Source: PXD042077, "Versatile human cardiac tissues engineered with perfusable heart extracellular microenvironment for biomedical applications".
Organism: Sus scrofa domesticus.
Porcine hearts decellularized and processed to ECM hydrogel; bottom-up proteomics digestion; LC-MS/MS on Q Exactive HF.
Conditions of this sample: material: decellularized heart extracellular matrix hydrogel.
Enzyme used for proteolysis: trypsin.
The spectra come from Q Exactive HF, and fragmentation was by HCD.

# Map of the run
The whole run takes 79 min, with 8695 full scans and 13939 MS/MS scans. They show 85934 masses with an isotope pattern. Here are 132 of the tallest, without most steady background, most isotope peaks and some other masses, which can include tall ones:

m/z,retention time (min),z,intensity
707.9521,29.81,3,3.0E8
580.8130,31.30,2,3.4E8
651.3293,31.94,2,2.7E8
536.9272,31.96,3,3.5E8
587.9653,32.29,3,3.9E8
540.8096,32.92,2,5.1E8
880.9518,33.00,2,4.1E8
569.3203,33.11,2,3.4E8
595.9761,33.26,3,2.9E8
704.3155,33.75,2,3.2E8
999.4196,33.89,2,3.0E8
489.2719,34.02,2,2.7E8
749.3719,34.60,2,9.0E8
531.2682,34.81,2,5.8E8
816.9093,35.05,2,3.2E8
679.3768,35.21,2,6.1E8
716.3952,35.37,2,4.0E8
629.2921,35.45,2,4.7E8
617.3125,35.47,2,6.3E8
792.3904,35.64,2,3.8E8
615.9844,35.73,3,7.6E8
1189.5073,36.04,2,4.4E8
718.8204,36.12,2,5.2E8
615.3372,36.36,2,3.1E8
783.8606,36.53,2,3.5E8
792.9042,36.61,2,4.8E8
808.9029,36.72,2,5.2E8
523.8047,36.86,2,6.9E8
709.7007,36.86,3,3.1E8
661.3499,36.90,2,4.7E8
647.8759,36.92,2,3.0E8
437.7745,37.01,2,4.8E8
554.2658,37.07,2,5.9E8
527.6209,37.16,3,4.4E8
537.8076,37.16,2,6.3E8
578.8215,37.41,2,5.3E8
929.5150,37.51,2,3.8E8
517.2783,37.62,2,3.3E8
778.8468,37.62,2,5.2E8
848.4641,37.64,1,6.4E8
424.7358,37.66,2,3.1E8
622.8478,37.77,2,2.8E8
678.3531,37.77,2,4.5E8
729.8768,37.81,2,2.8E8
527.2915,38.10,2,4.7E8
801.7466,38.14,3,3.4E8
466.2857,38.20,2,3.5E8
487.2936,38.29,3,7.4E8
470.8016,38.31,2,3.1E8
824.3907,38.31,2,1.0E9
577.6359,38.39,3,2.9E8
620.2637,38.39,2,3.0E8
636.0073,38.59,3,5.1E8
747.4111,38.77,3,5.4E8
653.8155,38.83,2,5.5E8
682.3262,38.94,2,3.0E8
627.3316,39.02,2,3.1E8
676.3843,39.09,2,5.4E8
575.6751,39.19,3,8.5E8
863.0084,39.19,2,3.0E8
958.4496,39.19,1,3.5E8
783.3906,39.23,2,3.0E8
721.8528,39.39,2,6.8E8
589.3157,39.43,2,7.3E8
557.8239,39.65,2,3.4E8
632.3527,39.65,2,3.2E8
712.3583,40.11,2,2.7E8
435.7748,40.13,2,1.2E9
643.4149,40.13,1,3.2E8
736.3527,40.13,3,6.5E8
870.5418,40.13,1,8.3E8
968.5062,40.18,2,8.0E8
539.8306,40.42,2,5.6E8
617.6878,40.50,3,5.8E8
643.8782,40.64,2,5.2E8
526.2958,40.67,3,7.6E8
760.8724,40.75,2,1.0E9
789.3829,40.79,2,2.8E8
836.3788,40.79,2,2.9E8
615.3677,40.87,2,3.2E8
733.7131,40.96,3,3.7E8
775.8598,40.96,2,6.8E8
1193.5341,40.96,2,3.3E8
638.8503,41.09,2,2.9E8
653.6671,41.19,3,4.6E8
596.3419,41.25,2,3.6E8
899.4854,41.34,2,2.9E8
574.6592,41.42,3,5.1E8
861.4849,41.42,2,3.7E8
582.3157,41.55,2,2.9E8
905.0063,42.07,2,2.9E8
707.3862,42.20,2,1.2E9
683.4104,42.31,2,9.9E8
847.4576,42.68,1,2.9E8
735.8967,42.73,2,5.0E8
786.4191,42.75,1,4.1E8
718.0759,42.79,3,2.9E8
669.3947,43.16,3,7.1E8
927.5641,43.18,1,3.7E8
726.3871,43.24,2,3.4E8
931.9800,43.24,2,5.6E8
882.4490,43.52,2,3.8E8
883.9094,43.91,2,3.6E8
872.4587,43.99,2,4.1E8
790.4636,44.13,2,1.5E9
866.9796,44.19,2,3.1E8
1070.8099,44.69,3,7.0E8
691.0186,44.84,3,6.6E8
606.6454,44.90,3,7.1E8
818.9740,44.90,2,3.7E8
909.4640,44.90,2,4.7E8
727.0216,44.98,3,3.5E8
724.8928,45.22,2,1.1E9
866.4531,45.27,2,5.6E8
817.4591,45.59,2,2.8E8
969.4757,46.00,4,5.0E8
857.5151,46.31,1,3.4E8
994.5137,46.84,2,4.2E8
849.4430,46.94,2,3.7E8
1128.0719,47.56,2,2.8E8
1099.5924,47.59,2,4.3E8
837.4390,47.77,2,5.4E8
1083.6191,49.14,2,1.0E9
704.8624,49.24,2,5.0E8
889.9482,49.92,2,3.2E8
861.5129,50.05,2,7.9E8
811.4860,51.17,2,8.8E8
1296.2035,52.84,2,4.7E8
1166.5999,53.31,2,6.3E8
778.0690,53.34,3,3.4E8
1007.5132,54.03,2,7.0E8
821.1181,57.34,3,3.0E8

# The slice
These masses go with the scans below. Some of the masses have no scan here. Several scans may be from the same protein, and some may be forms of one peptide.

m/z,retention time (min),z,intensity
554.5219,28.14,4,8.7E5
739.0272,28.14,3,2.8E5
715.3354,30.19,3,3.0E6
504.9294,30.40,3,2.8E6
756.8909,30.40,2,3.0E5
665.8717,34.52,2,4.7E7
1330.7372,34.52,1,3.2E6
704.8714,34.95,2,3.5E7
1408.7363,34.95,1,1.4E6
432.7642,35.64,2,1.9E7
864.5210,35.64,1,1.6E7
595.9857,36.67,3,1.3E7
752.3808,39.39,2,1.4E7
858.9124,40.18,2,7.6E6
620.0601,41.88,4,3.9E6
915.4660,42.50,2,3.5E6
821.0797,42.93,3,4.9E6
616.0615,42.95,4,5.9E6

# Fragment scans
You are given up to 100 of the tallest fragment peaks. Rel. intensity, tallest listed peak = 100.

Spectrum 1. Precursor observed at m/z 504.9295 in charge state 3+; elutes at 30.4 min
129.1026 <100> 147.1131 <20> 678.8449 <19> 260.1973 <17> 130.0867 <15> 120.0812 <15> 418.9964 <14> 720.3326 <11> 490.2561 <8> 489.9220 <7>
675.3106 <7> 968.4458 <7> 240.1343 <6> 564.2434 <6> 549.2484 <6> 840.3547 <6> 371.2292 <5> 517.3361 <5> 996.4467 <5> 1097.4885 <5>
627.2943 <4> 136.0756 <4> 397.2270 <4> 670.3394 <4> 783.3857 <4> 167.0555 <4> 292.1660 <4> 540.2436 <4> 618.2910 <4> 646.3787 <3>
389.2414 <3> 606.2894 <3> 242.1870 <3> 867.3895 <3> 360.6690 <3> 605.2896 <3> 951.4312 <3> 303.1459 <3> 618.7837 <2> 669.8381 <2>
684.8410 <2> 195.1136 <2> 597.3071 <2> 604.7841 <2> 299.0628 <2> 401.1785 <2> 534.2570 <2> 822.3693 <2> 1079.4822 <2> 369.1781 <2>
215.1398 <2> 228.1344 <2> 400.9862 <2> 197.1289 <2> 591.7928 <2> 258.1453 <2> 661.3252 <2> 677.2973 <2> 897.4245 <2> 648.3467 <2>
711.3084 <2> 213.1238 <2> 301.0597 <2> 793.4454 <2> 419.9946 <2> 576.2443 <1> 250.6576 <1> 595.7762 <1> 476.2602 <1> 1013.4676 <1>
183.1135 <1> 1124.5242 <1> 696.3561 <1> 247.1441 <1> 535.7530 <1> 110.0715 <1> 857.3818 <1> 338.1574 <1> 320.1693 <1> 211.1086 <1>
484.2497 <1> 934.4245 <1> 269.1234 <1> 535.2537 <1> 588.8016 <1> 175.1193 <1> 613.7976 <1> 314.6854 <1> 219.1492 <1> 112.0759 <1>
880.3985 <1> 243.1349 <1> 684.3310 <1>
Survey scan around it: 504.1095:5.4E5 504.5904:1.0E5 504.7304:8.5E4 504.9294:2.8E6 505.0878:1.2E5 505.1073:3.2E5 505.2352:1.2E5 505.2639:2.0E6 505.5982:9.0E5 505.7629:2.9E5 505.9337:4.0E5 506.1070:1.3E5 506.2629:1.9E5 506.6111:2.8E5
Interpreted peaks: 147.1131 y1; 260.1973 y2; 389.2414 y3; 517.3361 y4; 646.3787 y5; 793.4454 y6; 397.2270 y6²⁺; 597.3071 y9²⁺; 678.8449 y10²⁺; 476.2602 b3; 720.3326 b5; 360.6690 b5²⁺; 996.4467 b7; 627.2943 b9²⁺; 130.0867 y1-NH3; 242.1870 y2-H2O; 371.2292 y3-H2O; 250.6576 y4-NH3²⁺; 314.6854 y5-H2O²⁺; 588.8016 y9-NH3²⁺; 669.8381 y10-H2O²⁺; 618.2910 b9-H2O²⁺; 618.7837 b9-NH3²⁺; 129.1026 a1; 292.1660 a2; 968.4458 a7; 215.1398 EI-CO internal; 240.1343 EK-H2O internal; 243.1349 EI internal; 258.1453 EK internal; 320.1693 YR internal; 401.1785 RED internal; 534.2570 FEKE internal; 564.2434 YRED internal; 120.0812 imm(F); 136.0756 imm(Y)
Proposed peptide: (cam)-VYREDFEKEIK
Estimated probability: 85%
Not ruled out: something unlisted (15%)
From: Nebulette isoform 1 (A0A480EV78)

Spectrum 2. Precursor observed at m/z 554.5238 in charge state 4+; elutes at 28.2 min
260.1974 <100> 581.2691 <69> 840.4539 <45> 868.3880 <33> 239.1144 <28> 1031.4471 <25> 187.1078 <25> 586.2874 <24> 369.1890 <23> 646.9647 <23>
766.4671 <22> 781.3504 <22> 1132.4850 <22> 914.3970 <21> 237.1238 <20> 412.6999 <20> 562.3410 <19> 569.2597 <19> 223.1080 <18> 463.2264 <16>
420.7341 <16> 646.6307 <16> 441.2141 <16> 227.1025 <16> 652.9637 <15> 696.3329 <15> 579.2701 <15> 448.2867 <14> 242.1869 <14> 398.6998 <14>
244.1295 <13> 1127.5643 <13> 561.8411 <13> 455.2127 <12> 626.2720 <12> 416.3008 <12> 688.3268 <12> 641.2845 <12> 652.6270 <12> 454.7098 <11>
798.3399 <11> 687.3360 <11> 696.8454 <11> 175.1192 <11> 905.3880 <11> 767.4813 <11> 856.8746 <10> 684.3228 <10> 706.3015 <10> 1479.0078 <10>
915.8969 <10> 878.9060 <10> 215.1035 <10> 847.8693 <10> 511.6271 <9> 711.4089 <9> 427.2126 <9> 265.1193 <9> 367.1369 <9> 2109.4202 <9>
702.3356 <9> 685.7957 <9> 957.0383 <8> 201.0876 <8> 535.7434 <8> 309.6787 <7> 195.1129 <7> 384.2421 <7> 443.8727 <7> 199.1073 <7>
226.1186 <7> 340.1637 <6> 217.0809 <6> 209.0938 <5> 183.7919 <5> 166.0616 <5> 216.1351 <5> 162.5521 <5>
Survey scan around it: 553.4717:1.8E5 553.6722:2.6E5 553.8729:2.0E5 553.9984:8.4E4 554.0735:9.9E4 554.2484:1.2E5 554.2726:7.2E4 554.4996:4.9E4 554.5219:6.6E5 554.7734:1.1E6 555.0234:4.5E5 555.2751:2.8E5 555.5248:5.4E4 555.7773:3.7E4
Interpreted peaks: 260.1974 y2; 840.4539 y7; 420.7341 y7²⁺; 1127.5643 y10; 696.3329 y12²⁺; 244.1295 b2; 586.2874 b5; 687.3360 b6; 412.6999 b7²⁺; 463.2264 b8²⁺; 652.6270 b17³⁺; 242.1869 y2-H2O; 226.1186 b2-H2O; 227.1025 b2-NH3; 569.2597 b5-NH3; 454.7098 b8-NH3²⁺; 535.7434 b9-H2O²⁺; 579.2701 b10-H2O²⁺; 216.1351 a2; 340.1637 THT internal; 369.1890 PDR internal; 581.2691 PDRPD internal; 455.2127 b8-NH3²⁺+i; 652.9637 b17³⁺+i
Proposed peptide: KDVQDTHTYSAEPDRPDIK
Estimated probability: 90%
From: Nebulette isoform 1 (A0A480EV78)

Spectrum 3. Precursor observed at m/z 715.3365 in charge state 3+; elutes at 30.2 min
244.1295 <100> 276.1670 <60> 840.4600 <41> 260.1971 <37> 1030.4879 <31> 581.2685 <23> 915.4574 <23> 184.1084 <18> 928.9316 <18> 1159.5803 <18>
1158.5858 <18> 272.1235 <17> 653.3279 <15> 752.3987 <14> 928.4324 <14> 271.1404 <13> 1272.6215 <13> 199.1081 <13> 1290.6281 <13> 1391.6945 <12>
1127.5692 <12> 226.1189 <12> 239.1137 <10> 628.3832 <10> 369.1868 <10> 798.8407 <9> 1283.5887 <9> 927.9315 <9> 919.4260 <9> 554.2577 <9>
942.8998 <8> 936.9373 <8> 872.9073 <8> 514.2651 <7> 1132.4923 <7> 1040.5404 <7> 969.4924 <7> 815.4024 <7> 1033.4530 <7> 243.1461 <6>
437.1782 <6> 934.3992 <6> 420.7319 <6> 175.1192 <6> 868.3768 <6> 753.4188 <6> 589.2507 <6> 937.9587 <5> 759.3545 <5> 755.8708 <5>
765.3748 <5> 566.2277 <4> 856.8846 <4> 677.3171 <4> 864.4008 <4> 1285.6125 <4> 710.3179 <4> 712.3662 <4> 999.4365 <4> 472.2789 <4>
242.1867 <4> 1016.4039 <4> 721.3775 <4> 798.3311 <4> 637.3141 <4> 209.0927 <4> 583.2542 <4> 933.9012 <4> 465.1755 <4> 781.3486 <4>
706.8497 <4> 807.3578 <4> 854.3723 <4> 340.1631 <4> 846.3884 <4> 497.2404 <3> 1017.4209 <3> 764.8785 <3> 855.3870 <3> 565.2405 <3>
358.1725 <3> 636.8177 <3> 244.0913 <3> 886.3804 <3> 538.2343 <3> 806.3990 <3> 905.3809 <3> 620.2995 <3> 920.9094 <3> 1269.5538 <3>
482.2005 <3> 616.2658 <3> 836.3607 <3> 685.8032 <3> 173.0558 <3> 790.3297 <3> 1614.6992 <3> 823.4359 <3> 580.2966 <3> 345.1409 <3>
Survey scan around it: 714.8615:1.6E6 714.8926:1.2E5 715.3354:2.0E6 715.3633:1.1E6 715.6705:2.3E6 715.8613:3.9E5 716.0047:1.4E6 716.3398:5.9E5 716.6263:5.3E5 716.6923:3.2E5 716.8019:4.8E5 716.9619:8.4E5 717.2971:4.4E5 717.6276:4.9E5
Against scan 2, this peptide measures about 71.08 Da lighter. The peaks in common include that scan's y2, y7, y7²⁺ and y10. Moved by the same mass: that scan's b2 to 173.0558 (b1 here), b6 to 616.2658 (b5 here).
Interpreted peaks: 260.1971 y2; 472.2789 y4; 628.3832 y5; 840.4600 y7; 420.7319 y7²⁺; 969.4924 y8; 1040.5404 y9; 1127.5692 y10; 1290.6281 y11; 1391.6945 y12; 764.8785 y13²⁺; 815.4024 y14²⁺; 872.9073 y15²⁺; 936.9373 y16²⁺; 173.0558 b1; 272.1235 b2; 616.2658 b5; 854.3723 b7; 1017.4209 b8; 942.8998 b16²⁺; 999.4365 b17²⁺; 242.1867 y2-H2O; 823.4359 y7-NH3; 1272.6215 y11-H2O; 636.8177 y11-H2O²⁺; 637.3141 y11-NH3²⁺; 755.8708 y13-H2O²⁺; 806.3990 y14-H2O²⁺; 864.4008 y15-NH3²⁺; 927.9315 y16-H2O²⁺; 928.4324 y16-NH3²⁺; 836.3607 b7-H2O; 933.9012 b16-H2O²⁺; 934.3992 b16-NH3²⁺; 244.1295 a2; 239.1137 TH internal; 244.0913 QD internal; 340.1631 THT internal; 345.1409 QDT internal; 369.1868 PDR internal; 482.2005 QDTH internal; 581.2685 PDRPD internal; 765.3748 y13²⁺+i; 928.9316 y16-NH3²⁺+i
Proposed peptide: (cam)-DVQDTHTYSAEPDRPDIK
Estimated probability: 85%
Not ruled out: something unlisted (15%)
From: Nebulette isoform 1 (A0A480EV78)

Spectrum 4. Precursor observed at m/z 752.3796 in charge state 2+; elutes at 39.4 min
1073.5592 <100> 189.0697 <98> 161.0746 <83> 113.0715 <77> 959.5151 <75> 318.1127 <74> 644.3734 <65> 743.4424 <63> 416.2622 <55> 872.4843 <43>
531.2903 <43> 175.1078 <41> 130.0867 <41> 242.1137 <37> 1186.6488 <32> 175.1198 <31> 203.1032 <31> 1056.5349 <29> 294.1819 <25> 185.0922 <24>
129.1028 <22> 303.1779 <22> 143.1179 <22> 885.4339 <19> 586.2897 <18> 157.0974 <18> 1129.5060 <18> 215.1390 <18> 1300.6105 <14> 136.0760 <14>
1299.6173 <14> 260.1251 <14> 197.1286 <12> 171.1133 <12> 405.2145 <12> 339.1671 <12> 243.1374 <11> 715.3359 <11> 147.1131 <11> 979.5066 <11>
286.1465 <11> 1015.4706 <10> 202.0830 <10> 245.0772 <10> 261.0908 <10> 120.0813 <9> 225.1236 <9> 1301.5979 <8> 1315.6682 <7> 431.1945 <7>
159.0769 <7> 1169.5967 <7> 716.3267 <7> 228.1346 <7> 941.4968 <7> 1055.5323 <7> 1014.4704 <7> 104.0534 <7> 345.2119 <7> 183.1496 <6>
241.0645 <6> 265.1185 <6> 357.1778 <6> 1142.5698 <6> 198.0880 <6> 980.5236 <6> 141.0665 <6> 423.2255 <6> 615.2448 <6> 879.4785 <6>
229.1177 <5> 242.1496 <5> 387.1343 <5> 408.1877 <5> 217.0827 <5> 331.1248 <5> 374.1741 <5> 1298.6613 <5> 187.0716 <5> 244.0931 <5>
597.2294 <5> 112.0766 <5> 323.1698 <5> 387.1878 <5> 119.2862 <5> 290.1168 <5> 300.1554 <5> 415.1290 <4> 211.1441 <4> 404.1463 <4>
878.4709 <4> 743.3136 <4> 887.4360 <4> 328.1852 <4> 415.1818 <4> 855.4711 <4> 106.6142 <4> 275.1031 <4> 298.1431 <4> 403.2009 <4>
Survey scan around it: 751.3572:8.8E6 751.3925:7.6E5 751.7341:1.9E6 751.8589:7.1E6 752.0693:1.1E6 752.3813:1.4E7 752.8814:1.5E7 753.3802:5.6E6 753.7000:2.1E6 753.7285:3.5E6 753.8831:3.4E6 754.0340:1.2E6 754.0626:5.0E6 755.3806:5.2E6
Interpreted peaks: 175.1198 y1; 303.1779 y2; 416.2622 y3; 531.2903 y4; 644.3734 y5; 743.4424 y6; 872.4843 y7; 959.5151 y8; 1073.5592 y9; 1186.6488 y10; 189.0697 b2; 318.1127 b3; 431.1945 b4; 1056.5349 y9-NH3; 1298.6613 y11-NH3; 615.2448 b6-NH3; 161.0746 a2; 290.1168 a3; 403.2009 a4; 202.0830 NS internal; 217.0827 SE internal; 228.1346 LN internal; 229.1177 EV internal; 242.1496 IQ internal; 261.0908 ME internal; 328.1852 VLD internal; 331.1248 NSE internal; 339.1671 ELN-H2O internal; 357.1778 ELN internal; 374.1741 MEL internal; 104.0534 imm(M)
Proposed peptide: GMELNSEVLDIQR
Estimated probability: 99%
From: Nebulette isoform 1 (A0A480EV78)

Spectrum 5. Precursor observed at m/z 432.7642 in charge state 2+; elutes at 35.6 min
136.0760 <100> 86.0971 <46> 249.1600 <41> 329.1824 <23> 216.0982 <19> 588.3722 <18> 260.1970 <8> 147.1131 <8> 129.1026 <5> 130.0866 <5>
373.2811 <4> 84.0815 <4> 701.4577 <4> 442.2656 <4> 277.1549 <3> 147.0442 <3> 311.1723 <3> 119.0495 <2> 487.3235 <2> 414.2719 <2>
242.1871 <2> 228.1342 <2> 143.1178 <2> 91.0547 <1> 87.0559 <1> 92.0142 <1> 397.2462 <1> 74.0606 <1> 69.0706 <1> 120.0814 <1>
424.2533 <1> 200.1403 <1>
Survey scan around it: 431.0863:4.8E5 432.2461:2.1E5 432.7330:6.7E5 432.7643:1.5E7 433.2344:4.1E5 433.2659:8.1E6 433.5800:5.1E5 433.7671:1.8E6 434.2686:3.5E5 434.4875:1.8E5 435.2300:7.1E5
Interpreted peaks: 147.1131 y1; 260.1970 y2; 373.2811 y3; 487.3235 y4; 588.3722 y5; 701.4577 y6; 277.1549 b2; 129.1026 y1-H2O; 130.0866 y1-NH3; 242.1871 y2-H2O; 249.1600 a2; 424.2533 p-NH3²⁺; 200.1403 NL-CO internal; 216.0982 TN internal; 228.1342 NL internal; 311.1723 ITN-H2O internal; 329.1824 ITN internal; 442.2656 ITNL internal; 74.0606 imm(T); 84.0815 imm(K-NH3); 86.0971 imm(L/I); 87.0559 imm(N); 136.0760 imm(Y)
Proposed peptide: YITNLLK
Estimated probability: 98%
From: Nebulette isoform 1 (A0A480EV78)

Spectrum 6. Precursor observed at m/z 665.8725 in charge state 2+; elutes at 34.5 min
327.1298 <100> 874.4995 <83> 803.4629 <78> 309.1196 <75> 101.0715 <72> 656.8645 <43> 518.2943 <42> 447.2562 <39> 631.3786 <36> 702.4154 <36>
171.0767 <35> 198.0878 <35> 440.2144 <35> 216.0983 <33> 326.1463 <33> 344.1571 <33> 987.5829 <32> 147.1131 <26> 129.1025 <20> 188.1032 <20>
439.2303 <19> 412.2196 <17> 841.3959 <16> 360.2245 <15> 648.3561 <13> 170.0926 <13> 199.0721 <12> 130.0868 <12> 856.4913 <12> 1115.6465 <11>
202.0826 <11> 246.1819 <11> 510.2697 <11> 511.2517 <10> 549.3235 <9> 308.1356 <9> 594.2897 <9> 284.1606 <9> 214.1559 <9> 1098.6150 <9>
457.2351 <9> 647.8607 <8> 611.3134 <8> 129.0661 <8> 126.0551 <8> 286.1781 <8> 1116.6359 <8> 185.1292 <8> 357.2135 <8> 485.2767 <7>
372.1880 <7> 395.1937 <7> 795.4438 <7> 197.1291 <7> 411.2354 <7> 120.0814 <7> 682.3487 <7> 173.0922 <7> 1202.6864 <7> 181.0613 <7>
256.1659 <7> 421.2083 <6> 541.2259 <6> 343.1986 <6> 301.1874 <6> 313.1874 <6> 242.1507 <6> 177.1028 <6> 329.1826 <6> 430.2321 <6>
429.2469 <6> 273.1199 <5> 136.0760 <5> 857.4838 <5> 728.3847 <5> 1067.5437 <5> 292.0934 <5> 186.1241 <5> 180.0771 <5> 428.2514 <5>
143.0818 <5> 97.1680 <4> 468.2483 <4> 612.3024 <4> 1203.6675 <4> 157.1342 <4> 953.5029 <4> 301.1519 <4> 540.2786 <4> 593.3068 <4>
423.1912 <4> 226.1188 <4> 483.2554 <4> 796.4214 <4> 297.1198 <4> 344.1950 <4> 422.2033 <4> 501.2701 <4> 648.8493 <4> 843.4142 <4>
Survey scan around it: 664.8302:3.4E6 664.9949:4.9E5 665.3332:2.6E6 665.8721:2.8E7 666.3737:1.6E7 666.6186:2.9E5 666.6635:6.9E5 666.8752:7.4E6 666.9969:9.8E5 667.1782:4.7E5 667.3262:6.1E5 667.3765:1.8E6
Interpreted peaks: 147.1131 y1; 246.1819 y2; 360.2245 y3; 447.2562 y4; 518.2943 y5; 631.3786 y6; 702.4154 y7; 803.4629 y8; 874.4995 y9; 987.5829 y10; 1115.6465 y11; 1202.6864 y12; 216.0983 b2; 344.1571 b3; 129.1025 y1-H2O; 130.0868 y1-NH3; 343.1986 y3-NH3; 429.2469 y4-H2O; 430.2321 y4-NH3; 501.2701 y5-NH3; 856.4913 y9-H2O; 1098.6150 y11-NH3; 549.3235 y11-H2O²⁺; 198.0878 b2-H2O; 199.0721 b2-NH3; 326.1463 b3-H2O; 327.1298 b3-NH3; 439.2303 b4-H2O; 440.2144 b4-NH3; 510.2697 b5-H2O; 511.2517 b5-NH3; 611.3134 b6-H2O; 612.3024 b6-NH3; 682.3487 b7-H2O; 795.4438 b8-H2O; 796.4214 b8-NH3; 953.5029 b10-H2O; 1067.5437 b11-H2O; 101.0715 a1; 188.1032 a2; 656.8645 p-H2O²⁺; 157.1342 LA-CO internal; 173.0922 AT internal; 185.1292 LA internal; 202.0826 SN internal; 214.1559 QL-CO internal; 242.1507 QL internal; 256.1659 ALA internal; 273.1199 ASN internal; 286.1781 LAT internal; 301.1519 SNV internal; 313.1874 QLA internal; 329.1826 SQL internal; 357.2135 LATA internal; 372.1880 ASNV internal
Proposed peptide: QSQLATALASNVK
Estimated probability: 99%
From: Nebulette isoform 1 (A0A480EV78)

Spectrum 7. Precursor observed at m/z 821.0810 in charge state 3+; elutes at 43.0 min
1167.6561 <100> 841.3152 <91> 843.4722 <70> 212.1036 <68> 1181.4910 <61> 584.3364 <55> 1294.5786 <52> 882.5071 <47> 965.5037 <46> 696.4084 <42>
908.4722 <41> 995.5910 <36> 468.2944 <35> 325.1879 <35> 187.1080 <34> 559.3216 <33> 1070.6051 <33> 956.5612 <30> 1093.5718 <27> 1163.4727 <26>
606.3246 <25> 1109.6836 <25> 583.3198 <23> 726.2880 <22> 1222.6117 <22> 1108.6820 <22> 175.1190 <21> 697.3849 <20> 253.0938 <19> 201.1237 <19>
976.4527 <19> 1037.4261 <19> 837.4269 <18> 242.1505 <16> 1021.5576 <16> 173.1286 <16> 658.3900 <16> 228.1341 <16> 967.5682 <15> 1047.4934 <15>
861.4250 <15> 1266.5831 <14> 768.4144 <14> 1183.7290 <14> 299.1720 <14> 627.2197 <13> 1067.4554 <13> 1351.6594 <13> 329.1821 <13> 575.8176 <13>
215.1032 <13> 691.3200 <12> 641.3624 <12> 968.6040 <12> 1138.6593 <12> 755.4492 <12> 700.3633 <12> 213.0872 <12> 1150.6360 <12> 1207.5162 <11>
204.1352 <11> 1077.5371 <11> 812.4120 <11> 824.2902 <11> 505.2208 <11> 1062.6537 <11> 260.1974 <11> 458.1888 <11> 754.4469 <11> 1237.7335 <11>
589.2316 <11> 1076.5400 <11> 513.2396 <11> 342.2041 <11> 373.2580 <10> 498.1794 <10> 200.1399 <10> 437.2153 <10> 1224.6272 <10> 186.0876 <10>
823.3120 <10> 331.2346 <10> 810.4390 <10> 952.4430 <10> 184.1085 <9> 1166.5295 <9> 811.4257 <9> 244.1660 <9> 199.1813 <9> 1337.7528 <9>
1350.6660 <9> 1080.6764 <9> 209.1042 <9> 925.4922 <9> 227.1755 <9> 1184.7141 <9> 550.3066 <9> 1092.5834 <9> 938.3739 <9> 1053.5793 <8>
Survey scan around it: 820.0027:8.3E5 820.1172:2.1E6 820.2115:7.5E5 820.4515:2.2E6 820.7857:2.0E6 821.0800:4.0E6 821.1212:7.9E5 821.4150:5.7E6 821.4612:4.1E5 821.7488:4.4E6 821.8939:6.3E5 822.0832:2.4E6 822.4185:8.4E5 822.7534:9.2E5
Interpreted peaks: 260.1974 y2; 331.2346 y3; 468.2944 y4; 583.3198 y5; 696.4084 y6; 843.4722 y7; 956.5612 y8; 1070.6051 y9; 1167.6561 y10; 584.3364 y10²⁺; 1337.7528 y12; 215.1032 b2; 458.1888 b4; 589.2316 b5; 726.2880 b6; 841.3152 b7; 938.3739 b8; 1037.4261 b9; 1181.4910 b11; 1294.5786 b12; 1053.5793 y9-NH3; 1150.6360 y10-NH3; 575.8176 y10-NH3²⁺; 823.3120 b7-H2O; 824.2902 b7-NH3; 1163.4727 b11-H2O; 187.1080 a2; 1266.5831 a12; 184.1085 PN-CO internal; 200.1399 NL-CO internal; 209.1042 HA internal; 212.1036 PN internal; 213.0872 DP internal; 228.1341 NL internal; 253.0938 HD internal; 325.1879 LPN internal; 437.2153 LDHA internal; 498.1794 NMHD internal; 700.3633 PNLFLD internal
Proposed peptide: DVENMHDPVSGLPNLFLDHALK
Estimated probability: 99%
From: Nebulette isoform 1 (A0A480EV78)

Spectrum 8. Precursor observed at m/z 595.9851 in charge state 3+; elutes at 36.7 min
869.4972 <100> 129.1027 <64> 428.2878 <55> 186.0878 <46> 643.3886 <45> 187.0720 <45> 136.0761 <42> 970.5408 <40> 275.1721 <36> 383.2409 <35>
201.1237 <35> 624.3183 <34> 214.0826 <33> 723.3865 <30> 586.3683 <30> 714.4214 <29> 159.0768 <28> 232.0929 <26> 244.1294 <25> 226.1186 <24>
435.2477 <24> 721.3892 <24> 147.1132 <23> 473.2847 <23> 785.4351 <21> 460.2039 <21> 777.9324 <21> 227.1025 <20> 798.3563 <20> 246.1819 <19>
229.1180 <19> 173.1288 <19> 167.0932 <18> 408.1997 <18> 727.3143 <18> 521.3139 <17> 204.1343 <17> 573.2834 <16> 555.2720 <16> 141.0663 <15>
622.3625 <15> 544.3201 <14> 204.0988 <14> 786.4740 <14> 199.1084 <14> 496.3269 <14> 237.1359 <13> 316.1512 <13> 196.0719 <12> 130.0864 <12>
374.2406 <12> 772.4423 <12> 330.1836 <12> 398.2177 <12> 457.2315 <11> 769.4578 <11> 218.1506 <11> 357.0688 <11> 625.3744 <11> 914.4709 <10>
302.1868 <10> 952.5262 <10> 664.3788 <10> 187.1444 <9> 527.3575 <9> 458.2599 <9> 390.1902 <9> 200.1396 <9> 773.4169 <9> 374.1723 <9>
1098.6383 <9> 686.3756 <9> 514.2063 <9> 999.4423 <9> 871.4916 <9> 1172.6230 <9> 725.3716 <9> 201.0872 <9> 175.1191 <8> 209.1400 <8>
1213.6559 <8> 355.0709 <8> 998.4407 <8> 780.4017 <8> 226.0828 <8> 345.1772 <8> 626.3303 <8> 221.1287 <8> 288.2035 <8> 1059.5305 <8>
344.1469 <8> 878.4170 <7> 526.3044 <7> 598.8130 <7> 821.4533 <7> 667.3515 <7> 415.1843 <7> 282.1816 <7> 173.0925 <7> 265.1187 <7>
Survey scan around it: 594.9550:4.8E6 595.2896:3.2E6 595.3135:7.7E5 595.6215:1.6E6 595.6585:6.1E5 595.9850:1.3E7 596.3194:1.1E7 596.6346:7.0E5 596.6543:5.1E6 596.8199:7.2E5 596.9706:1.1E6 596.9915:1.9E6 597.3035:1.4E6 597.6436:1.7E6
Interpreted peaks: 147.1132 y1; 246.1819 y2; 383.2409 y3; 496.3269 y4; 643.3886 y5; 772.4423 y6; 869.4972 y7; 435.2477 y7²⁺; 970.5408 y8; 1098.6383 y9; 1213.6559 y10; 721.3892 y12²⁺; 777.9324 y13²⁺; 821.4533 y14²⁺; 232.0929 b2; 345.1772 b3; 460.2039 b4; 573.2834 b5; 129.1027 y1-H2O; 130.0864 y1-NH3; 952.5262 y8-H2O; 598.8130 y10-NH3²⁺; 214.0826 b2-H2O; 555.2720 b5-H2O; 204.0988 a2; 316.1512 SLD internal; 344.1469 DLD internal; 374.1723 PEF internal; 398.2177 FLH internal; 457.2315 LDLD internal; 458.2599 LDKT internal; 624.3183 PEFLH internal; 723.3865 PEFLHV internal
Proposed peptide: (cam)-SSLDLDKTPEFLHVK
Estimated probability: 90%
From: Nebulette isoform 1 (A0A480EV78)

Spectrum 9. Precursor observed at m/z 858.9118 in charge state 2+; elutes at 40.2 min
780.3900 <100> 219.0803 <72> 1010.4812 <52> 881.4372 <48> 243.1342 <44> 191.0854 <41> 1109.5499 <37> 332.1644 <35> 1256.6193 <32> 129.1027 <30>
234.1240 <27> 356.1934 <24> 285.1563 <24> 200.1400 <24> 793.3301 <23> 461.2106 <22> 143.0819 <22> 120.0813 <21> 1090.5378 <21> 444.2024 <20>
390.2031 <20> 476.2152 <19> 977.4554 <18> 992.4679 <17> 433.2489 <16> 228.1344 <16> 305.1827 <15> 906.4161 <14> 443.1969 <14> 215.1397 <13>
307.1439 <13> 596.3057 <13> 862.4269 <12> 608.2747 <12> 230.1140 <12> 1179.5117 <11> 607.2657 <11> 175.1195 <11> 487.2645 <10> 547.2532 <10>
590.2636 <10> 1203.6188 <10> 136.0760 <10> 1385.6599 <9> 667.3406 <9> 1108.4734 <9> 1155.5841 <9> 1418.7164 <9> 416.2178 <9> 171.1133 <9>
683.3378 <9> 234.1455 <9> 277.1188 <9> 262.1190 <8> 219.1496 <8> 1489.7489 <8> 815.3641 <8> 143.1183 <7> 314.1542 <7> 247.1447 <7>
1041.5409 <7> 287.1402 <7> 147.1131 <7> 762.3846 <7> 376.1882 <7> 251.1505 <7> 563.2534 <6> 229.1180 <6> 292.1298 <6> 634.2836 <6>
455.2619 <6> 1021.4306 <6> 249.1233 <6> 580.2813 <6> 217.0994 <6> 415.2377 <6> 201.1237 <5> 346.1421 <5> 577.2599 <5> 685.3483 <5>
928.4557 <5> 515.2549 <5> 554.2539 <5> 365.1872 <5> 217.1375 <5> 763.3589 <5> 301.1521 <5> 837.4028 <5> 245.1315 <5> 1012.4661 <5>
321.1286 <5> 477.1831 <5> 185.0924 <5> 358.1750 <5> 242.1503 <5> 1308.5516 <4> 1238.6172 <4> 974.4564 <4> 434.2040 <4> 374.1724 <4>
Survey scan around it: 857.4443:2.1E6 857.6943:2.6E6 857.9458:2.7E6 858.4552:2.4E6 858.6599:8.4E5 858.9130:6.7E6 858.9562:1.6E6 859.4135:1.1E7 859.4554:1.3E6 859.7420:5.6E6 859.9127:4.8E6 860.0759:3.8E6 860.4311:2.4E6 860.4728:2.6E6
Interpreted peaks: 147.1131 y1; 234.1455 y2; 305.1827 y3; 596.3057 y5; 683.3378 y6; 780.3900 y7; 881.4372 y8; 1010.4812 y9; 1109.5499 y10; 1256.6193 y11; 1385.6599 y12; 219.0803 b2; 332.1644 b3; 461.2106 b4; 608.2747 b5; 129.1027 y1-H2O; 416.2178 y4-NH3; 762.3846 y7-H2O; 763.3589 y7-NH3; 992.4679 y9-H2O; 1238.6172 y11-H2O; 314.1542 b3-H2O; 443.1969 b4-H2O; 590.2636 b5-H2O; 191.0854 a2; 580.2813 a5; 185.0924 PS internal; 201.1237 VE-CO internal; 215.1397 LE-CO internal; 217.1375 ML-CO internal; 219.1496 FV-CO internal; 229.1180 VE internal; 243.1342 LE internal; 245.1315 ML internal; 247.1447 FV internal; 249.1233 EF-CO internal; 277.1188 EF internal; 292.1298 YQ internal; 358.1750 EFV-H2O internal; 374.1724 MLE internal; 376.1882 EFV internal; 390.2031 LEF internal; 476.2152 PSYQ internal; 547.2532 PSYQA internal; 634.2836 PSYQAS internal; 120.0813 imm(F); 136.0760 imm(Y)
Proposed peptide: SMLEFVETPSYQASK
Estimated probability: 99%
From: Nebulette isoform 1 (A0A480EV78)

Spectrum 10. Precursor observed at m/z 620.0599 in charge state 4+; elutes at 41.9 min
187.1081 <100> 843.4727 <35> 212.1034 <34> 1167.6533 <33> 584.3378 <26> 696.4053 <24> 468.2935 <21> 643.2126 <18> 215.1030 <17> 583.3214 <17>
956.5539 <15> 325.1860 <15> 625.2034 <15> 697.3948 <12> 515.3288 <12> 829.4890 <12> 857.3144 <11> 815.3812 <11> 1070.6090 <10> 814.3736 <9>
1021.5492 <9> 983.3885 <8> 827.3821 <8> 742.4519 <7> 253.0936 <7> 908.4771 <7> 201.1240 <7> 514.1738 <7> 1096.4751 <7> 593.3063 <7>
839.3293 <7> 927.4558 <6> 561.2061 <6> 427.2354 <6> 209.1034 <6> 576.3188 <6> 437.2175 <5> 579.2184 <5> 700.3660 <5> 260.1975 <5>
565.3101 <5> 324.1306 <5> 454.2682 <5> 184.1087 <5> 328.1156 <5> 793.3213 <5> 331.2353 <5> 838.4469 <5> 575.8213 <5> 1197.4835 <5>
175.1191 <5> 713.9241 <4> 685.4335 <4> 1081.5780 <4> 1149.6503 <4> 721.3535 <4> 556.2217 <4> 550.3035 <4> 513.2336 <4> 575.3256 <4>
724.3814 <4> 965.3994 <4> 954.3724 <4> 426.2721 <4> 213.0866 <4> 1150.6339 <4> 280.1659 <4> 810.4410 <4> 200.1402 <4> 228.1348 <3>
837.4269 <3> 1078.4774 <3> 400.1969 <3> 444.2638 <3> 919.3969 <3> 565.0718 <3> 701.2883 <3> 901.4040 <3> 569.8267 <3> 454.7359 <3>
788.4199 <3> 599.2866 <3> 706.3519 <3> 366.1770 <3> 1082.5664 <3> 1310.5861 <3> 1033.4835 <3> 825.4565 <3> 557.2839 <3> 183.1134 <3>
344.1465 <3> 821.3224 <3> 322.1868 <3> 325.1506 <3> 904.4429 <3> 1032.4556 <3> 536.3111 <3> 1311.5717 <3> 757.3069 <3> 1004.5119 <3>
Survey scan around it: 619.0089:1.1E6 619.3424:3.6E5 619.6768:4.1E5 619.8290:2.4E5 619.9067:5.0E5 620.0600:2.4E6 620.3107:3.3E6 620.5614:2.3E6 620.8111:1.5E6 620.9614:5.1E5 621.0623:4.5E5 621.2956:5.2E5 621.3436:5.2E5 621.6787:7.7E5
Relative to scan 7, the neutral mass is about 15.99 Da heavier. Recurring here: scan 7's y4, y5, y6, y7, y8, y9, y10 and y10²⁺. Shifted by that mass: scan 7's b7 to 857.3144, b8 to 954.3724, b11 to 1197.4835, b12 to 1310.5861.
Interpreted peaks: 260.1975 y2; 331.2353 y3; 468.2935 y4; 583.3214 y5; 696.4053 y6; 843.4727 y7; 956.5539 y8; 1070.6090 y9; 1167.6533 y10; 584.3378 y10²⁺; 215.1030 b2; 344.1465 b3; 857.3144 b7; 954.3724 b8; 1197.4835 b11; 1310.5861 b12; 565.3101 y5-H2O; 825.4565 y7-H2O; 1149.6503 y10-H2O; 1150.6339 y10-NH3; 575.3256 y10-H2O²⁺; 575.8213 y10-NH3²⁺; 187.1081 a2; 184.1087 PN-CO internal; 200.1402 NL-CO internal; 209.1034 HA internal; 212.1034 PN internal; 213.0866 DP internal; 228.1348 NL internal; 253.0936 HD internal; 322.1868 HAL internal; 324.1306 DHA internal; 325.1860 LPN internal; 366.1770 LDH internal; 437.2175 LDHA internal; 454.2682 PVSGL internal; 514.1738 NM(ox)HD internal; 700.3660 PNLFLD internal; 576.3188 y10-NH3²⁺+i
Proposed peptide: DVENM(ox)HDPVSGLPNLFLDHALK
Estimated probability: 98%
From: Nebulette isoform 1 (A0A480EV78)

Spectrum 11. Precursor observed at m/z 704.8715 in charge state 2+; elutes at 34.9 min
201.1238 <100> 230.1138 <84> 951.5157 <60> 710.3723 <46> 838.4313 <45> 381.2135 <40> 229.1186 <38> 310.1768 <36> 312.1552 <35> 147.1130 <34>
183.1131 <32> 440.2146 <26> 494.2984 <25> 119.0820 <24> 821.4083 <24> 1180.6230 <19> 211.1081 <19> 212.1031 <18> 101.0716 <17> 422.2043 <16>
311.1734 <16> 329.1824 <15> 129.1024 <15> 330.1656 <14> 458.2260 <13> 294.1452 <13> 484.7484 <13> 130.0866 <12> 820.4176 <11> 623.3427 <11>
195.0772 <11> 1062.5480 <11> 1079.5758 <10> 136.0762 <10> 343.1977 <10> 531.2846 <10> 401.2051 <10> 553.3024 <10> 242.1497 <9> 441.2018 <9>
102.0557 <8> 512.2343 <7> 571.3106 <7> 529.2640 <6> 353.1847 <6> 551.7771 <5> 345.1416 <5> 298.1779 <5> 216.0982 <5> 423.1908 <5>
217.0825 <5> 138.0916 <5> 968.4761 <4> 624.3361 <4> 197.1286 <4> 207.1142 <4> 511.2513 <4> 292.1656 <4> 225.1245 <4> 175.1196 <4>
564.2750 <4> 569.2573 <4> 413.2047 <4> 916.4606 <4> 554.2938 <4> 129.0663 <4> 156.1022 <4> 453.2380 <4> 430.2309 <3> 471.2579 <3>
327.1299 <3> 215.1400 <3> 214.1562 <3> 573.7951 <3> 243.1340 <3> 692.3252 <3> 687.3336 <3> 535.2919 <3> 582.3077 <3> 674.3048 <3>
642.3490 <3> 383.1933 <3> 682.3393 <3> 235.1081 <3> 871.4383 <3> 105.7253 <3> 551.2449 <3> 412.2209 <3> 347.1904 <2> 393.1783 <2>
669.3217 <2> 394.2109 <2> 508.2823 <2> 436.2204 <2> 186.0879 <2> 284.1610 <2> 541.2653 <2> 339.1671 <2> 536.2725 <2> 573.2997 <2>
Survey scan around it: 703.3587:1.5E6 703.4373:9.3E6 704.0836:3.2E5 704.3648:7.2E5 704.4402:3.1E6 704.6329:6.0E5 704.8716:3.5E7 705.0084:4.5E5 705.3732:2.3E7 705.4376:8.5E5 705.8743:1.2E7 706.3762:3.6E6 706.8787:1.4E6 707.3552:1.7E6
Interpreted peaks: 147.1130 y1; 310.1768 y2; 381.2135 y3; 494.2984 y4; 623.3427 y5; 710.3723 y6; 838.4313 y7; 951.5157 y8; 1079.5758 y9; 1180.6230 y10; 229.1186 b2; 330.1656 b3; 458.2260 b4; 571.3106 b5; 129.1024 y1-H2O; 130.0866 y1-NH3; 292.1656 y2-H2O; 820.4176 y7-H2O; 821.4083 y7-NH3; 1062.5480 y9-NH3; 531.2846 y9-H2O²⁺; 582.3077 y10-NH3²⁺; 211.1081 b2-H2O; 312.1552 b3-H2O; 440.2146 b4-H2O; 441.2018 b4-NH3; 553.3024 b5-H2O; 682.3393 b6-NH3; 102.0557 a1; 201.1238 a2; 430.2309 a4; 207.1142 AY-CO internal; 212.1031 TQ-H2O internal; 214.1562 QL-CO internal; 215.1400 EI-CO internal; 216.0982 QS internal; 217.0825 SE internal; 225.1245 EI-H2O internal; 230.1138 TQ internal; 235.1081 AY internal; 242.1497 QL internal; 243.1340 EI internal; 311.1734 VTQ-H2O internal; 327.1299 QSE-H2O internal; 329.1824 VTQ internal; 343.1977 TQL internal; 345.1416 QSE internal; 401.2051 SEIA internal; 471.2579 TQLQ internal; 101.0716 imm(Q); 136.0762 imm(Y)
Proposed peptide: EVTQLQSEIAYK
Estimated probability: 99%
From: Nebulette isoform 1 (A0A480EV78)

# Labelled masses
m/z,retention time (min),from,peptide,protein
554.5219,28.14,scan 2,KDVQDTHTYSAEPDRPDIK,Nebulette isoform 1 (A0A480EV78)
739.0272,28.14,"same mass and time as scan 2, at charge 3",KDVQDTHTYSAEPDRPDIK,Nebulette isoform 1 (A0A480EV78)
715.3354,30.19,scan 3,(cam)-DVQDTHTYSAEPDRPDIK,Nebulette isoform 1 (A0A480EV78)
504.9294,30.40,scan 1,(cam)-VYREDFEKEIK,Nebulette isoform 1 (A0A480EV78)
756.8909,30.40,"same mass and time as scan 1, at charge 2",(cam)-VYREDFEKEIK,Nebulette isoform 1 (A0A480EV78)
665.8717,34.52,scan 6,QSQLATALASNVK,Nebulette isoform 1 (A0A480EV78)
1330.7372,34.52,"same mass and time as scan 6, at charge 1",QSQLATALASNVK,Nebulette isoform 1 (A0A480EV78)
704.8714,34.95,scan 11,EVTQLQSEIAYK,Nebulette isoform 1 (A0A480EV78)
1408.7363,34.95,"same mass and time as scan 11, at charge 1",EVTQLQSEIAYK,Nebulette isoform 1 (A0A480EV78)
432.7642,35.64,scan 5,YITNLLK,Nebulette isoform 1 (A0A480EV78)
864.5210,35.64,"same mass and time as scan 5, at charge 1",YITNLLK,Nebulette isoform 1 (A0A480EV78)
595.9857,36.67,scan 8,(cam)-SSLDLDKTPEFLHVK,Nebulette isoform 1 (A0A480EV78)
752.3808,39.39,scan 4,GMELNSEVLDIQR,Nebulette isoform 1 (A0A480EV78)
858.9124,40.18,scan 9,SMLEFVETPSYQASK,Nebulette isoform 1 (A0A480EV78)
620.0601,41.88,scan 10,DVENM(ox)HDPVSGLPNLFLDHALK,Nebulette isoform 1 (A0A480EV78)
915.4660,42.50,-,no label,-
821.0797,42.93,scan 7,DVENMHDPVSGLPNLFLDHALK,Nebulette isoform 1 (A0A480EV78)
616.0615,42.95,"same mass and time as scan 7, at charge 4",DVENMHDPVSGLPNLFLDHALK,Nebulette isoform 1 (A0A480EV78)

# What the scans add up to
- Scans 1, 2, 3, 4, 5, 6, 7, 8, 9, 10 and 11: 10 peptides of Nebulette isoform 1 (A0A480EV78). These scans cover residues 116-127, 165-183, 256-268, 272-293, 349-363, 373-383, 386-407 and 423-435 of its 1013 residues.